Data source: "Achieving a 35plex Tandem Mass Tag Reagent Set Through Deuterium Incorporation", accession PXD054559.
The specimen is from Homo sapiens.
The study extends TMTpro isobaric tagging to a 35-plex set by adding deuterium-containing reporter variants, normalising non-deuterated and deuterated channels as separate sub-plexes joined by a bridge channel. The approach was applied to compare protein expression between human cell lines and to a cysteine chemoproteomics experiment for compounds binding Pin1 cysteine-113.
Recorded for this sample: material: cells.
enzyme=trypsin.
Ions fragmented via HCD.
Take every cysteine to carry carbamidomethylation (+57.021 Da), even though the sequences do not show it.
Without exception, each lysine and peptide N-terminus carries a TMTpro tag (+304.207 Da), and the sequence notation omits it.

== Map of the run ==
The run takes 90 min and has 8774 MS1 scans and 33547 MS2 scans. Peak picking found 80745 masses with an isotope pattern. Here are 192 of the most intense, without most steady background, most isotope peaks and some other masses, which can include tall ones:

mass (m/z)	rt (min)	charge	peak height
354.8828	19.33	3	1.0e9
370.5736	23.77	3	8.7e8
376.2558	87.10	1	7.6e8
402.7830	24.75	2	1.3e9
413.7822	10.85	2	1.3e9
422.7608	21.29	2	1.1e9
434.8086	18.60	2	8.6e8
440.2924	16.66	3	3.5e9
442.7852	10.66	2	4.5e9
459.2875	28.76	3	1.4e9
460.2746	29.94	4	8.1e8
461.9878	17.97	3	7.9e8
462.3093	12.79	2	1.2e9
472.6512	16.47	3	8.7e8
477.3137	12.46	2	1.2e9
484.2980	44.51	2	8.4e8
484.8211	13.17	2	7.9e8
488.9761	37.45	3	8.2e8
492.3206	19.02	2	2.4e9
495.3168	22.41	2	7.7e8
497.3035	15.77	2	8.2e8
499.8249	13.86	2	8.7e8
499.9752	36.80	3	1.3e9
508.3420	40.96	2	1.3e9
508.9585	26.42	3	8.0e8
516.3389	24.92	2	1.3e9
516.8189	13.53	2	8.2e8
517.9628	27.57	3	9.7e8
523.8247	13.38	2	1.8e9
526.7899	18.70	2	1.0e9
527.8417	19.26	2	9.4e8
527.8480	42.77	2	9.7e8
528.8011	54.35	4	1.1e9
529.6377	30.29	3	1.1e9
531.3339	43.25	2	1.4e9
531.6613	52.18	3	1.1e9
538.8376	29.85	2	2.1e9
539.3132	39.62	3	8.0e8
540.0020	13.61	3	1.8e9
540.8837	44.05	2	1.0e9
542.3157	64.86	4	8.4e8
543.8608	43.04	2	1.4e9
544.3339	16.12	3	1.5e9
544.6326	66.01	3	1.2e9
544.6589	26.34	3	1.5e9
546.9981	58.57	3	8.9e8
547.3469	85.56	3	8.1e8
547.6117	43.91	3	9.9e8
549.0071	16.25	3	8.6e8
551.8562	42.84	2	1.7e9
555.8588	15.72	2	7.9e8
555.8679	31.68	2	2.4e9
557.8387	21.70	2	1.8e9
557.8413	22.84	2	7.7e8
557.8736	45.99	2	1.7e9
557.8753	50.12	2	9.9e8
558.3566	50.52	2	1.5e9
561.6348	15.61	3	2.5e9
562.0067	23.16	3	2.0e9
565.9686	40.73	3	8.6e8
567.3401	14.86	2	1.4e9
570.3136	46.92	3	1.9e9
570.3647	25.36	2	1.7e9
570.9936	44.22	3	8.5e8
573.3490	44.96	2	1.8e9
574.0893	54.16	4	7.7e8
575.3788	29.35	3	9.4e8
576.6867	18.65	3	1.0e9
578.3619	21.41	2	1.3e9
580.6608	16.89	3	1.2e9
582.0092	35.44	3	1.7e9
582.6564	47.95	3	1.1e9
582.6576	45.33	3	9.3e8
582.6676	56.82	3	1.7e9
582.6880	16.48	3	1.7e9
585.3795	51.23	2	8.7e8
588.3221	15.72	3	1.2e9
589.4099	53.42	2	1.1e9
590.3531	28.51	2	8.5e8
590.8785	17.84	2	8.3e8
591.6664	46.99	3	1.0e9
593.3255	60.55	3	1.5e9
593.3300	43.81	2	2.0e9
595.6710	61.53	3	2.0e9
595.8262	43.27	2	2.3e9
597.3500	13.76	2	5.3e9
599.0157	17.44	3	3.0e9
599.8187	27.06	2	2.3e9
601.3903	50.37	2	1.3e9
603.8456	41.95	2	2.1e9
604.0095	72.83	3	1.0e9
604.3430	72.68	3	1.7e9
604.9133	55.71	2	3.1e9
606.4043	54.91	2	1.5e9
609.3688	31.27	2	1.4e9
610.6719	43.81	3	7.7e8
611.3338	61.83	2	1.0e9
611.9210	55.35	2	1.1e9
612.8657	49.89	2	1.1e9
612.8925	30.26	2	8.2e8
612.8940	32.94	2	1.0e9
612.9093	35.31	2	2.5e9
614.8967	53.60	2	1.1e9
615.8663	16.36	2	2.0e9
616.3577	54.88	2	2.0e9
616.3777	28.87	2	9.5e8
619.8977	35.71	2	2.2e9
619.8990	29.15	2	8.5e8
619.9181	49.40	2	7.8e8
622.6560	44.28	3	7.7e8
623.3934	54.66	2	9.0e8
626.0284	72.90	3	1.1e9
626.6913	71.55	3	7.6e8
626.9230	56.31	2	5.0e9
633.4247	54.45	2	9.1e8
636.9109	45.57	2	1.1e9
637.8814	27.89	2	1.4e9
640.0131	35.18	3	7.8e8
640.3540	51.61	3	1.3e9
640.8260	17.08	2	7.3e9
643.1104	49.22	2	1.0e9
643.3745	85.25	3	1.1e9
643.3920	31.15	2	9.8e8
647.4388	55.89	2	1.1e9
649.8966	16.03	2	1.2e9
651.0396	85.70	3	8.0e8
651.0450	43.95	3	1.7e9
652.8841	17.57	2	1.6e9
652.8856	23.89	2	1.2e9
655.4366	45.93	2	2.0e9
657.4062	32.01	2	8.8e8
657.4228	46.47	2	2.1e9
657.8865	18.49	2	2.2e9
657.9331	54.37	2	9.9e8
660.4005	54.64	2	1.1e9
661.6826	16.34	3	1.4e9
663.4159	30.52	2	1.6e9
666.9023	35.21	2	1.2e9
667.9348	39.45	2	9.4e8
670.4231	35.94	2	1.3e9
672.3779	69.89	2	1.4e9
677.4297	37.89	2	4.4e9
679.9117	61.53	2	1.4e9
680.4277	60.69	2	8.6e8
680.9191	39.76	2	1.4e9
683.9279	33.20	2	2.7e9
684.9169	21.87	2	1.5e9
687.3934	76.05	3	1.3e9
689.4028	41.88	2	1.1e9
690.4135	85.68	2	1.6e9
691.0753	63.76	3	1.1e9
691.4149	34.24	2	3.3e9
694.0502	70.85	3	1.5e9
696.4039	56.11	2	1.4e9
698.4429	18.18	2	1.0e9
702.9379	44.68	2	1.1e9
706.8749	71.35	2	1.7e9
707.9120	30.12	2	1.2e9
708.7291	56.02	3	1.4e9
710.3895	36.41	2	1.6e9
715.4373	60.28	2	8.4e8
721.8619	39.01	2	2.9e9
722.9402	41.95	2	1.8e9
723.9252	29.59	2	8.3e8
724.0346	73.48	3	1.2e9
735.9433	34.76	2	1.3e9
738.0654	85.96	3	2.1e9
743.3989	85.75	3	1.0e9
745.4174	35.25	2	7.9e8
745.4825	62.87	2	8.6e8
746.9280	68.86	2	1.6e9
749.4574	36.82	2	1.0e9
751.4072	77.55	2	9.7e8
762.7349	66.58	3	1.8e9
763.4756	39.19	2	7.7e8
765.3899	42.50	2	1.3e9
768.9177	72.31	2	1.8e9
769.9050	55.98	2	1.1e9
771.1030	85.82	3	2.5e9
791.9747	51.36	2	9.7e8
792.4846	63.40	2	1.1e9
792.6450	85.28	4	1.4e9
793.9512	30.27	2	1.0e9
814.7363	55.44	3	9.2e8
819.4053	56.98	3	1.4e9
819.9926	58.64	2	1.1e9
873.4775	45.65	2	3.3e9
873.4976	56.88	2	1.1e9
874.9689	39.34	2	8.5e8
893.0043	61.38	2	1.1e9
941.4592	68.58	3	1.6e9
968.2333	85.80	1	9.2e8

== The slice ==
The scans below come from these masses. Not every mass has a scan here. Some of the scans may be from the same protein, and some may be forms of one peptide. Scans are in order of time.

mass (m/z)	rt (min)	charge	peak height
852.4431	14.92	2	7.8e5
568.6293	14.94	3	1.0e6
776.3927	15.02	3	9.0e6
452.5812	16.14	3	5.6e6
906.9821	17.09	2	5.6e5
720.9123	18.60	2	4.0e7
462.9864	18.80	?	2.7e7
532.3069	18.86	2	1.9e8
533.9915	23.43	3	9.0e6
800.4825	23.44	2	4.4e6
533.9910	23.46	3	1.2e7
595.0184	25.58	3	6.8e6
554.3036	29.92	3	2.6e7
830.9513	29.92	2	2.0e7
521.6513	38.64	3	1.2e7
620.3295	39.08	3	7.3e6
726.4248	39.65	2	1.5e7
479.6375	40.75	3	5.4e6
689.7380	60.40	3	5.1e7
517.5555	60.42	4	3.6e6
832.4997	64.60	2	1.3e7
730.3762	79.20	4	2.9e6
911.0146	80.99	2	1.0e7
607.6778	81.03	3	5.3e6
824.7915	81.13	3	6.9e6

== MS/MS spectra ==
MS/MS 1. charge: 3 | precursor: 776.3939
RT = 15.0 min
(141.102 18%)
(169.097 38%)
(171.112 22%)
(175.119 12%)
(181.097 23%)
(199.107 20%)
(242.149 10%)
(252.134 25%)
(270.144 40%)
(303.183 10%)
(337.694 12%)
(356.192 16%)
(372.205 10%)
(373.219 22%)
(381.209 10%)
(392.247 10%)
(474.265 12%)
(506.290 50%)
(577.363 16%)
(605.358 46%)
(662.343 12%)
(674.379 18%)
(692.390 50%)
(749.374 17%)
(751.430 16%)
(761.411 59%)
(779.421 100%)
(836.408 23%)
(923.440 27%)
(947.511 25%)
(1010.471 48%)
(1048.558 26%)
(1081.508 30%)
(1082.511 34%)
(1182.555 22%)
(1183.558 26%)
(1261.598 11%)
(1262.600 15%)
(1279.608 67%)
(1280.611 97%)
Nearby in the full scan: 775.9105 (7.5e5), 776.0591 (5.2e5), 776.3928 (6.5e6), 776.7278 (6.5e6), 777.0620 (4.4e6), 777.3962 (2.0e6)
Interpreted peaks:
  779.421 b5
  1280.611 y13 13C
  1279.608 y13
  761.411 b5-H2O
  506.290 b2
  692.390 b4
  1010.471 y10
  605.358 b3
  270.144 int(PAT)
  169.097 int(PA)
  1082.511 y11 13C
  1081.508 y11
  923.440 y9
  1183.558 y12 13C
  1048.558 b8
  252.134 int(PAT-H2O)
  947.511 b7
  181.097 int(TP-H2O)
  836.408 y8
  373.219 y3
  171.112 int(TP-CO)
  1182.555 y12
  199.107 int(TP)
  141.102 int(PA-CO)
  674.379 b4-H2O
  749.374 y7
  751.430 a5
  356.192 y3-NH3
  577.363 a3
  1262.600 y13-H2O 13C
  175.119 y1
  474.265 y4
  662.343 y6
  1261.598 y13-H2O
  392.247 b1
Match: SNVSSPATPTASSSSSTTPTR [0.99]

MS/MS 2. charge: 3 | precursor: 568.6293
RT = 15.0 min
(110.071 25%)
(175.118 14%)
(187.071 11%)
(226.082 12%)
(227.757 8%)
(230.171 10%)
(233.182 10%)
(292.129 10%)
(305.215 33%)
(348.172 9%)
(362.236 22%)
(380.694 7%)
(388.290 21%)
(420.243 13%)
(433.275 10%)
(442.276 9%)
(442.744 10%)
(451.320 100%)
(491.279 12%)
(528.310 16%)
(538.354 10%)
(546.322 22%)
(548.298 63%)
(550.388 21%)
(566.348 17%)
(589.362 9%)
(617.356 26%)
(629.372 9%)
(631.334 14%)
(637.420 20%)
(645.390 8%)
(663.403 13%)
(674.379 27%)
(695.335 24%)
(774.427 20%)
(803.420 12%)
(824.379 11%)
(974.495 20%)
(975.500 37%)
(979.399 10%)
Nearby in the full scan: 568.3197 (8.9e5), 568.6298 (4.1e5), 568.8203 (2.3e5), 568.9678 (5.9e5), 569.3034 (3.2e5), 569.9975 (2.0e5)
Interpreted peaks:
  451.320 y1
  548.298 b3
  305.215 tag ion
  695.335 b4
  550.388 y2
  637.420 y3
  631.334 b4-CH4SO
  420.243 b1
  491.279 b2
  824.379 b5
Match: DAGM[Oxidation]ENESVK [0.99]

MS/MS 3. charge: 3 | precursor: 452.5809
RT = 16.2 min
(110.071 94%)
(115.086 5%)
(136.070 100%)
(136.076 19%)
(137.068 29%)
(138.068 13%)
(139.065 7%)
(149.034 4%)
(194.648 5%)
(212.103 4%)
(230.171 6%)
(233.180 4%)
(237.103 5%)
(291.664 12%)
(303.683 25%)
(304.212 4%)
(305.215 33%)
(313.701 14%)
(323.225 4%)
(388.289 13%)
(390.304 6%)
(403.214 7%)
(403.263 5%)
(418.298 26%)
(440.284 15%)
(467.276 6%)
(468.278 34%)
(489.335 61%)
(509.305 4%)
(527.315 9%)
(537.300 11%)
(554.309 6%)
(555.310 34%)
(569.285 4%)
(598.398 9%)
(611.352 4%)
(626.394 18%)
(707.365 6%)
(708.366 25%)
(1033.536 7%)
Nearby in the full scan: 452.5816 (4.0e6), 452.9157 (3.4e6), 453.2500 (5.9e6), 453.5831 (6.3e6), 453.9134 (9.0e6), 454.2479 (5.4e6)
Interpreted peaks: -
Match: unassigned

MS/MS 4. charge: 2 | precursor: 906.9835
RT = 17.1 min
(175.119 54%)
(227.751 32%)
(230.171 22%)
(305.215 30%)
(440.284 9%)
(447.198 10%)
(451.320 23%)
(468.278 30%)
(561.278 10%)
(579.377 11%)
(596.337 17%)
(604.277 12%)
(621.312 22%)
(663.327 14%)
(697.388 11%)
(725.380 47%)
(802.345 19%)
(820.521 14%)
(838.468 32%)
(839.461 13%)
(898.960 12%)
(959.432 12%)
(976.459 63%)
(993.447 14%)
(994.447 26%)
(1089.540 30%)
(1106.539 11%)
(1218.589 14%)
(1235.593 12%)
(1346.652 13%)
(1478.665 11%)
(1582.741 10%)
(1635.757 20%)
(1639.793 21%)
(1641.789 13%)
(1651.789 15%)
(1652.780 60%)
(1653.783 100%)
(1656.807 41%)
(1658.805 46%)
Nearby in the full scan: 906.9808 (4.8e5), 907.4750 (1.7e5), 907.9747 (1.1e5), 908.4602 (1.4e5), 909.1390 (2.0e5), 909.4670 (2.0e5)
Interpreted peaks:
  305.215 tag ion
  468.278 y5^2+
  451.320 y1
  663.327 b4
  993.447 b7
  820.521 y4
  579.377 y2
Match: GGEDTNDLQQK [0.90]

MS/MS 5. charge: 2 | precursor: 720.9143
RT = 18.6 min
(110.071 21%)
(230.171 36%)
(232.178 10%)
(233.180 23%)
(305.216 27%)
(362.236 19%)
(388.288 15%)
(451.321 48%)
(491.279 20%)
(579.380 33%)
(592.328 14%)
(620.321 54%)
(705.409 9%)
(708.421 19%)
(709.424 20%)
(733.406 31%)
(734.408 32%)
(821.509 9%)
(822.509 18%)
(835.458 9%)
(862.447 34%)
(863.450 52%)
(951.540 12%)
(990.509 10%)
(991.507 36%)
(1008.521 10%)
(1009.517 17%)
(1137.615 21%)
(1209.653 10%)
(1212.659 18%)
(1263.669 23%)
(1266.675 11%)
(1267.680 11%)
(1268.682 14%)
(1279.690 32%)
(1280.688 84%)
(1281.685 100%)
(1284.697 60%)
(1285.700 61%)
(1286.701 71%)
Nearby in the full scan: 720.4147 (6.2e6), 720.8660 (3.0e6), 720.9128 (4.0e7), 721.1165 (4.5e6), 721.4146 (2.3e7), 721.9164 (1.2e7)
Interpreted peaks:
  620.321 b3
  451.321 y1
  862.447 b5
  579.380 y2
  733.406 b4
  305.216 tag ion
  491.279 b2
  708.421 y3
  362.236 b1
  592.328 a3
  990.509 b6
  705.409 a4
  821.509 y4
Match: GEELEQK [0.99]

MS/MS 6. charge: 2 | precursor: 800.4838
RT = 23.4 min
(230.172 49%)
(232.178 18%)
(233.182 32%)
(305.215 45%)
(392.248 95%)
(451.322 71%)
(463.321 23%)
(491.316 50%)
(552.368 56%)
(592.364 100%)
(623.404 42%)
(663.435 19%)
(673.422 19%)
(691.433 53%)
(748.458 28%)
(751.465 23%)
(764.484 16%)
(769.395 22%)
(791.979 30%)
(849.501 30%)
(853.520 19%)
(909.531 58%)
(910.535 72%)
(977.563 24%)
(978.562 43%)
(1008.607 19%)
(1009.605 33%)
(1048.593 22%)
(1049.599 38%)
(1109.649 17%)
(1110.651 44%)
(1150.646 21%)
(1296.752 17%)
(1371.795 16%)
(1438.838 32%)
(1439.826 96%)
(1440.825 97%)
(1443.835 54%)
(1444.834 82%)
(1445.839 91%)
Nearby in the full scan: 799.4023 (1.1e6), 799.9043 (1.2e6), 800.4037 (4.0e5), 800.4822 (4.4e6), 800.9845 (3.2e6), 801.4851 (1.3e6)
Interpreted peaks:
  592.364 b3
  392.248 b1
  451.322 y1
  909.531 y6
  552.368 y2
  691.433 b4
  491.316 b2
  305.215 tag ion
  623.404 y3
  791.979 parent-NH3^2+
  849.501 b6
  748.458 b5
  977.563 b7
  463.321 a2
  751.465 y4
  1048.593 b8
  663.435 a4
  1008.607 y7
  673.422 b4-H2O
  1109.649 y8
Match: SVTVGTQATK [0.99]

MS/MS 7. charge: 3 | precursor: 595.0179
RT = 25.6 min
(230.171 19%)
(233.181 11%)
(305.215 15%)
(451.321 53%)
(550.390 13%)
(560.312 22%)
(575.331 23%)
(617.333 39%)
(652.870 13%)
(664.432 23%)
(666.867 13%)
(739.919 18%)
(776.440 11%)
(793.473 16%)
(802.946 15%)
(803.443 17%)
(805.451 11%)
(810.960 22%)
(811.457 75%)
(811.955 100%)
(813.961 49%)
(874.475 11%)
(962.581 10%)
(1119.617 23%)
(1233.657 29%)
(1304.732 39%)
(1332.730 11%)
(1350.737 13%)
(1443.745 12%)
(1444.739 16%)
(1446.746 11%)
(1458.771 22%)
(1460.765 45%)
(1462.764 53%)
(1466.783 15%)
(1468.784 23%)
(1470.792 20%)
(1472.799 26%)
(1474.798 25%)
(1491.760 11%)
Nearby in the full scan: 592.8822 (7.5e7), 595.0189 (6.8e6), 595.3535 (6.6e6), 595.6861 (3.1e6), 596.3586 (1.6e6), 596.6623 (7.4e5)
Interpreted peaks:
  451.321 y1
  1304.732 a9
  617.333 b8^2+
  1233.657 b8
  575.331 b2-NH3
  664.432 y3
  1119.617 b7
  560.312 b7^2+
  793.473 y4
  305.215 tag ion
  550.390 y2
  666.867 b9^2+
  874.475 b5-NH3
  1332.730 b9
Match: MRPTTVENVK [0.90]

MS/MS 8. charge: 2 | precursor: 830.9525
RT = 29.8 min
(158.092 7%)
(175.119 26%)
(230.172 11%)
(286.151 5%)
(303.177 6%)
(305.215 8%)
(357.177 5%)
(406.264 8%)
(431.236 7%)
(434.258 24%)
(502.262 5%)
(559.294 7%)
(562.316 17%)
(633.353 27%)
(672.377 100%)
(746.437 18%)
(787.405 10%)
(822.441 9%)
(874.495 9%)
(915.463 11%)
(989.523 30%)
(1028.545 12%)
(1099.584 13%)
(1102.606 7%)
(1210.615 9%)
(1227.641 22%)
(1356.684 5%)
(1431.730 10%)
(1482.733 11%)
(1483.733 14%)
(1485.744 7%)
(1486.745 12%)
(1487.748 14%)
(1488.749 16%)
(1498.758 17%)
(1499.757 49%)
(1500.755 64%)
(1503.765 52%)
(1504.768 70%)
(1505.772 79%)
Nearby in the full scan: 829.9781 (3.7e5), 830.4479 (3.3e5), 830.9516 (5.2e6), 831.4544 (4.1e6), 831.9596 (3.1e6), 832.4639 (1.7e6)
Interpreted peaks:
  672.377 y5
  989.523 b6
  633.353 b3
  175.119 y1
  434.258 b1
  1227.641 y10
  746.437 b4
  562.316 b2
  1099.584 y9
  1028.545 y8
  915.463 y7
  787.405 y6
  822.441 parent-NH3^2+
  874.495 b5
  1210.615 y10-NH3
  305.215 tag ion
  406.264 a1
  1102.606 b7
  158.092 y1-NH3
  559.294 y4
  431.236 y3
  303.177 y2
  286.151 y2-NH3
  357.177 int(LQD)
Match: EQALQDLQQQR [0.99]

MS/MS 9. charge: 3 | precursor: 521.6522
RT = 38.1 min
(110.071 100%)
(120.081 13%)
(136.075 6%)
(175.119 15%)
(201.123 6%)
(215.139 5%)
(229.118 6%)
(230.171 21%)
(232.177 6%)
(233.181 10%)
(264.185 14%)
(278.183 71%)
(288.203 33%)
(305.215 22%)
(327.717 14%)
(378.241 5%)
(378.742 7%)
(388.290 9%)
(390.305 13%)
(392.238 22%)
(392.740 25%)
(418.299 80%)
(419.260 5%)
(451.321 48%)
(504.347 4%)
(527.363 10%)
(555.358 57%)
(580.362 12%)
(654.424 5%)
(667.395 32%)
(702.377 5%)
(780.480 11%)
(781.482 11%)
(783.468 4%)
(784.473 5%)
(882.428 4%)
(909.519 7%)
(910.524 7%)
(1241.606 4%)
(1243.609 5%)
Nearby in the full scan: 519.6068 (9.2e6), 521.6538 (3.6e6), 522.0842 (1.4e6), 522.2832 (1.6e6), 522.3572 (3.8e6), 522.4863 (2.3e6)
Interpreted peaks:
  110.071 Imm-H
  418.299 b1
  278.183 b2^2+
  555.358 b2
  451.321 y1
  667.395 y3
  392.238 b4^2+
  305.215 tag ion
  327.717 b3^2+
  390.305 a1
  580.362 y2
  780.480 y4
  527.363 a2
  910.524 y5 13C
  909.519 y5
  201.123 int(LS)
  229.118 int(VE)
  654.424 b3
  784.473 b4 13C
  783.468 b4
Match: IHVELSEK [0.99]

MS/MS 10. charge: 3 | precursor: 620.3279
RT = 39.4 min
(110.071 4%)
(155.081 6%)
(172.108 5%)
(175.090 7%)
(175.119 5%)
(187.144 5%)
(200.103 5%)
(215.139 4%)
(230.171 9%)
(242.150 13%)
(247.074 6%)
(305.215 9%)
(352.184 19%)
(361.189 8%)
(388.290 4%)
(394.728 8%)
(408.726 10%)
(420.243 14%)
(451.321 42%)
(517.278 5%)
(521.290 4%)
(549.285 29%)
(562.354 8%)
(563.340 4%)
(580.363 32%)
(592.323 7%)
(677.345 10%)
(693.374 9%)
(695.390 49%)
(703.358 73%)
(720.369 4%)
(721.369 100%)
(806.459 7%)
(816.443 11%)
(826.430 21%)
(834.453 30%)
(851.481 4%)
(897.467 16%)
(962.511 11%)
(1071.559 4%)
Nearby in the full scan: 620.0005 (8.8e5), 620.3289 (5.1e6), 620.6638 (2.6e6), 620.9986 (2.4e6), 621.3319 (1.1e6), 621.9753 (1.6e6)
Interpreted peaks:
  721.369 b4
  703.358 b4-H2O
  695.390 y3
  451.321 y1
  580.363 y2
  834.453 b5
  549.285 b2
  826.430 y4
  897.467 y5
  420.243 b1
  242.150 int(LQ)
  816.443 b5-H2O
  962.511 b6
  693.374 a4
  305.215 tag ion
  562.354 y2-H2O
  592.323 a3
  806.459 a5
  247.074 int(MD)
  187.144 int(TL-CO)
  172.108 int(QA-CO)
  200.103 int(QA)
  563.340 y2-NH3
  521.290 a2
  215.139 int(TL)
  720.369 y10^2+
Match: DEATLQAMDEK [0.99]

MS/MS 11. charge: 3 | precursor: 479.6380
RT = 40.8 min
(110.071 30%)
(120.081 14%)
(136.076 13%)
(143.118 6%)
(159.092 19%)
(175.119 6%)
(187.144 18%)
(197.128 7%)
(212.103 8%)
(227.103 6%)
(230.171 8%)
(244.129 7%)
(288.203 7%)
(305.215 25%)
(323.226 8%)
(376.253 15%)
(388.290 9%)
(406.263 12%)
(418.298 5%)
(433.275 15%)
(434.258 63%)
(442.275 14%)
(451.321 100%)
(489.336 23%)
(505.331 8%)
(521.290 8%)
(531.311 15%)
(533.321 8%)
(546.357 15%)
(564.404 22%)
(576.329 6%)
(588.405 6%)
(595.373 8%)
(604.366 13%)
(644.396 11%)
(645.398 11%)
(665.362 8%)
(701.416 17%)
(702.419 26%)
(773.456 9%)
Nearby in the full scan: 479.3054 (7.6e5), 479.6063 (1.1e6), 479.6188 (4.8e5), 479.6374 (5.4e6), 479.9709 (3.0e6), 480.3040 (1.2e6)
Interpreted peaks:
  451.321 y1
  434.258 b1
  305.215 tag ion
  564.404 y2
  701.416 b4
  531.311 b2
  406.263 a1
  644.396 b3
Match: EPLGATIK [0.99]

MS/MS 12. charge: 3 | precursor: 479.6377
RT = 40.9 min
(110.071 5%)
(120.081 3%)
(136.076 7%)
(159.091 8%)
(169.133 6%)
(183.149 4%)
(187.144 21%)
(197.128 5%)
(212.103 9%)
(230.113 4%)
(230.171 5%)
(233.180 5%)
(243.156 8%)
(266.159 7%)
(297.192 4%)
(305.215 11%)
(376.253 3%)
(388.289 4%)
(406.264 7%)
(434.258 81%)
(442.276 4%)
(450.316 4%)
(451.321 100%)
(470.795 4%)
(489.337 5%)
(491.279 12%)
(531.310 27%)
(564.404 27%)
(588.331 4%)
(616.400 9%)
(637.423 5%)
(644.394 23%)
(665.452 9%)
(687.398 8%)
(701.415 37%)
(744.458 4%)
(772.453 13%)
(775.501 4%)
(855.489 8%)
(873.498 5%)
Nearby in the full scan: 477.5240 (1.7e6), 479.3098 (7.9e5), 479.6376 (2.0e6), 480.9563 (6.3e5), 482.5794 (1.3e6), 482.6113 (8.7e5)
The same precursor as scan 11 and at about the same time. The peaks in common include that scan's b1, b2, b3, b4, y1 and y2.
Interpreted peaks:
  451.321 y1
  434.258 b1
  701.415 b4
  531.310 b2
  564.404 y2
  644.394 b3
  772.453 b5
  305.215 tag ion
  665.452 y3
  212.103 int(GAT-H2O)
  616.400 a3
  855.489 b6-H2O
  406.264 a1
  873.498 b6
  744.458 a5
  775.501 y5-H2O
  230.113 int(GAT)
Match: EPLGATIK [0.99]

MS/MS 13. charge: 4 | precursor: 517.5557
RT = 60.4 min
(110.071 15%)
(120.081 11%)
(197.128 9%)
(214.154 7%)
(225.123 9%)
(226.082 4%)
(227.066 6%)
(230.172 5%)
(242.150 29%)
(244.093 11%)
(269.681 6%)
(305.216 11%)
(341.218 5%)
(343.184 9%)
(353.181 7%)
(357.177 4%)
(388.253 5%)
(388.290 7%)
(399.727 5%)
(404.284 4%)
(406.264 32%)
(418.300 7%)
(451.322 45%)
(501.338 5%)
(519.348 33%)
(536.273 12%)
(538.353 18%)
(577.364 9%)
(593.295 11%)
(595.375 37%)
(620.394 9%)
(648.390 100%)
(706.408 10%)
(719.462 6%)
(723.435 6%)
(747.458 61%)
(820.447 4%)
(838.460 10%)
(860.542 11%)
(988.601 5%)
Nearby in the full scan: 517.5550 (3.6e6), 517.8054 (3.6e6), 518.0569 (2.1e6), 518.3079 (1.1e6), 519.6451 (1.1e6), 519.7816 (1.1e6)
Interpreted peaks:
  648.390 b3
  747.458 b4
  451.322 y1
  595.375 y3
  519.348 b2
  406.264 b1
  242.150 int(LQ)
  538.353 y2
  244.093 int(QD)
  305.216 tag ion
  860.542 b5
  838.460 y5
  706.408 y4-NH3
  620.394 a3
  577.364 y3-H2O
  214.154 int(LQ-CO)
  723.435 y4
  719.462 a4
  269.681 y2^2+
  341.218 int(VLQ)
  501.338 b2-H2O
  988.601 b6
  357.177 int(LQD)
  820.447 y5-H2O
Match: TIEVLQLQDQGSK [0.99]

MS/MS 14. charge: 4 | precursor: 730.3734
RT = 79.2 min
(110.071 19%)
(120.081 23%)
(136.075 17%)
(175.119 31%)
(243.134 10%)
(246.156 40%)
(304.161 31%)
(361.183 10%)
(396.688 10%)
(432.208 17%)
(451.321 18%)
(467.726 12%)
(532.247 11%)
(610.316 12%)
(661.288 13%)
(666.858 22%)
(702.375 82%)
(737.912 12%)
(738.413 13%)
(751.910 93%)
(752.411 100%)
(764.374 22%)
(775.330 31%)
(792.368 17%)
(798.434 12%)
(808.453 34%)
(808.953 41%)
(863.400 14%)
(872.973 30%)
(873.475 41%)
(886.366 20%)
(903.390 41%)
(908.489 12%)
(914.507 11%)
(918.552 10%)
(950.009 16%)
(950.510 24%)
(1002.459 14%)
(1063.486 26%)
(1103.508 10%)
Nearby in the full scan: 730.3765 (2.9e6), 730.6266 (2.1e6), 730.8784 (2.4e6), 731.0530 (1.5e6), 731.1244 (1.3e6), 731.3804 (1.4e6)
Interpreted peaks:
  752.411 b11^2+ 13C
  751.910 b11^2+
  702.375 b10^2+
  808.953 b12^2+ 13C
  903.390 y7
  873.475 b13^2+ 13C
  808.453 b12^2+
  304.161 y2
  775.330 y6
  175.119 y1
  872.973 b13^2+
  950.510 b15-NH3^2+
  764.374 b4
  666.858 b9^2+
  886.366 y7-NH3
  950.009 b15-H2O^2+
  1002.459 y8
  661.288 y5
  610.316 b8^2+
  908.489 b14^2+
  243.134 int(EI)
  1103.508 y9
Match: QTDDLRGEIAVLEATVQNNQDER [0.99]

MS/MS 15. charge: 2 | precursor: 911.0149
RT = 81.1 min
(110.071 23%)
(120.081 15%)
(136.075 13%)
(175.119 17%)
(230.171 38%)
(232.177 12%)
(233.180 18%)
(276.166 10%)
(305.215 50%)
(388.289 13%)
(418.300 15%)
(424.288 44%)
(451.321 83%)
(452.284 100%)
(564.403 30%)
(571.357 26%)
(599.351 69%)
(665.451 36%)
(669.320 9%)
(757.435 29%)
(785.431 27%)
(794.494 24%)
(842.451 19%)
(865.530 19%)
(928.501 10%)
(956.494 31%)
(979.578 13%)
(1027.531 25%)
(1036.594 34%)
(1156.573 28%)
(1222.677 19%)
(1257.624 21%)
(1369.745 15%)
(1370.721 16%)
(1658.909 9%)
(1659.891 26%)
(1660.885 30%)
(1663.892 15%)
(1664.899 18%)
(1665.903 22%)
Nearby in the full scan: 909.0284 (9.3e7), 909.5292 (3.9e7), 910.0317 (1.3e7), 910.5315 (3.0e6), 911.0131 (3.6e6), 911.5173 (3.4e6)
Interpreted peaks:
  452.284 b1
  451.321 y1
  599.351 b2
  305.215 tag ion
  424.288 a1
  665.451 y3
  1036.594 y7
  956.494 b5
  564.403 y2
  757.435 a3
  1156.573 b7
  785.431 b3
  571.357 a2
  1027.531 b6
  794.494 y4
  1257.624 b8
  842.451 b4
  865.530 y5
  1222.677 y8
  1369.745 y9
  120.081 Imm-F
  979.578 y6
  928.501 a5
Match: FFWGNAETLK [0.99]

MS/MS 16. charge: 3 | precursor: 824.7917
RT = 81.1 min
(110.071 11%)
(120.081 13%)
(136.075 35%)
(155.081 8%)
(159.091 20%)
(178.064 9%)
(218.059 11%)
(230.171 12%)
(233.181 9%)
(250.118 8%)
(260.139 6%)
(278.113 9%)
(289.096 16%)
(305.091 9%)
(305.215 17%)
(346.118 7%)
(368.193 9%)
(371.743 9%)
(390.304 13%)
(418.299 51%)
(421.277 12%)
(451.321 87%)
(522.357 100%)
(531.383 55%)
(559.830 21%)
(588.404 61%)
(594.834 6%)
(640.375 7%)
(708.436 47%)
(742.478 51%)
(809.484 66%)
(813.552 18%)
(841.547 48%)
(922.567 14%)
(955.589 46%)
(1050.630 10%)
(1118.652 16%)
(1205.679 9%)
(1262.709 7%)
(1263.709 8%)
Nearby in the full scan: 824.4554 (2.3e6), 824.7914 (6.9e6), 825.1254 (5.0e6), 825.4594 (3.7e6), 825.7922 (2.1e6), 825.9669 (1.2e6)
Interpreted peaks:
  522.357 y2
  451.321 y1
  809.484 y4
  588.404 b3
  531.383 b2
  418.299 b1
  742.478 b5
  841.547 b6
  708.436 y3
  955.589 b7
  136.075 Imm-Y
  159.091 Imm-W
  813.552 a6
  305.215 tag ion
  1118.652 b8
  289.096 int(CQ)
  922.567 y5
  390.304 a1
  218.059 int(GC)
  1050.630 y6
  1205.679 b9
  305.091 int(SGC)
  278.113 int(NY)
  368.193 int(PGVN)
  250.118 int(NY-CO)
  155.081 int(GP)
  1263.709 b10 13C
  1262.709 b10
  346.118 int(GCQ)
Match: LLGPGVNYSGCQITWAK [0.99]

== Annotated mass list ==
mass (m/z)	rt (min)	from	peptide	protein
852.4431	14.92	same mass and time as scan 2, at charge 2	DAGM[Oxidation]ENESVK	LUZP1
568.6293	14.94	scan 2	DAGM[Oxidation]ENESVK	LUZP1
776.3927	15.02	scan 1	SNVSSPATPTASSSSSTTPTR	TP53BP1
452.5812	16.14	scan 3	unknown	-
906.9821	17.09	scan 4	GGEDTNDLQQK	WIZ
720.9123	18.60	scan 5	GEELEQK	TP53BP1
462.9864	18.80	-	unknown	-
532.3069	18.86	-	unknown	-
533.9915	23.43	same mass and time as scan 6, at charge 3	SVTVGTQATK	NRDC
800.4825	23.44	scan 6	SVTVGTQATK	NRDC
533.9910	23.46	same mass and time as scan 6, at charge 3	SVTVGTQATK	NRDC
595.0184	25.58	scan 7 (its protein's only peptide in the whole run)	MRPTTVENVK	WRN (rests on one peptide)
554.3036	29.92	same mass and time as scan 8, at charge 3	EQALQDLQQQR	EEA1
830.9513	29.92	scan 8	EQALQDLQQQR	EEA1
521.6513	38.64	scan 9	IHVELSEK	EEA1
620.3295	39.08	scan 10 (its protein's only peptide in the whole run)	DEATLQAMDEK	KYAT1 (rests on one peptide)
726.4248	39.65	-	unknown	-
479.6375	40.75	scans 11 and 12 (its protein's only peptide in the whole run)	EPLGATIK	MPP7 (rests on one peptide)
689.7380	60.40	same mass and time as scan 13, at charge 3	TIEVLQLQDQGSK	MRPL48
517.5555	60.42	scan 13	TIEVLQLQDQGSK	MRPL48
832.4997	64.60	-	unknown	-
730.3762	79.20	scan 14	QTDDLRGEIAVLEATVQNNQDER	EEA1
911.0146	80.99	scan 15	FFWGNAETLK	NRDC
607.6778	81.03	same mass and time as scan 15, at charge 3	FFWGNAETLK	NRDC
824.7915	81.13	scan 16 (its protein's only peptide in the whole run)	LLGPGVNYSGCQITWAK	STAT3 (rests on one peptide)

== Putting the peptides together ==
- Scans 1 and 5: 2 peptides of TP53-binding protein 1 (TP53BP1, Q12888). These scans cover residues 136-142 and 1631-1651 of its 1972 residues.
- Scans 6 and 15: 2 peptides of Nardilysin (NRDC, O43847). These scans cover residues 343-352 and 976-985 of its 1151 residues.
- Scans 8, 9 and 14: 3 peptides of Early endosome antigen 1 (EEA1, Q15075). These scans cover residues 363-370, 747-757 and 1270-1292 of its 1411 residues.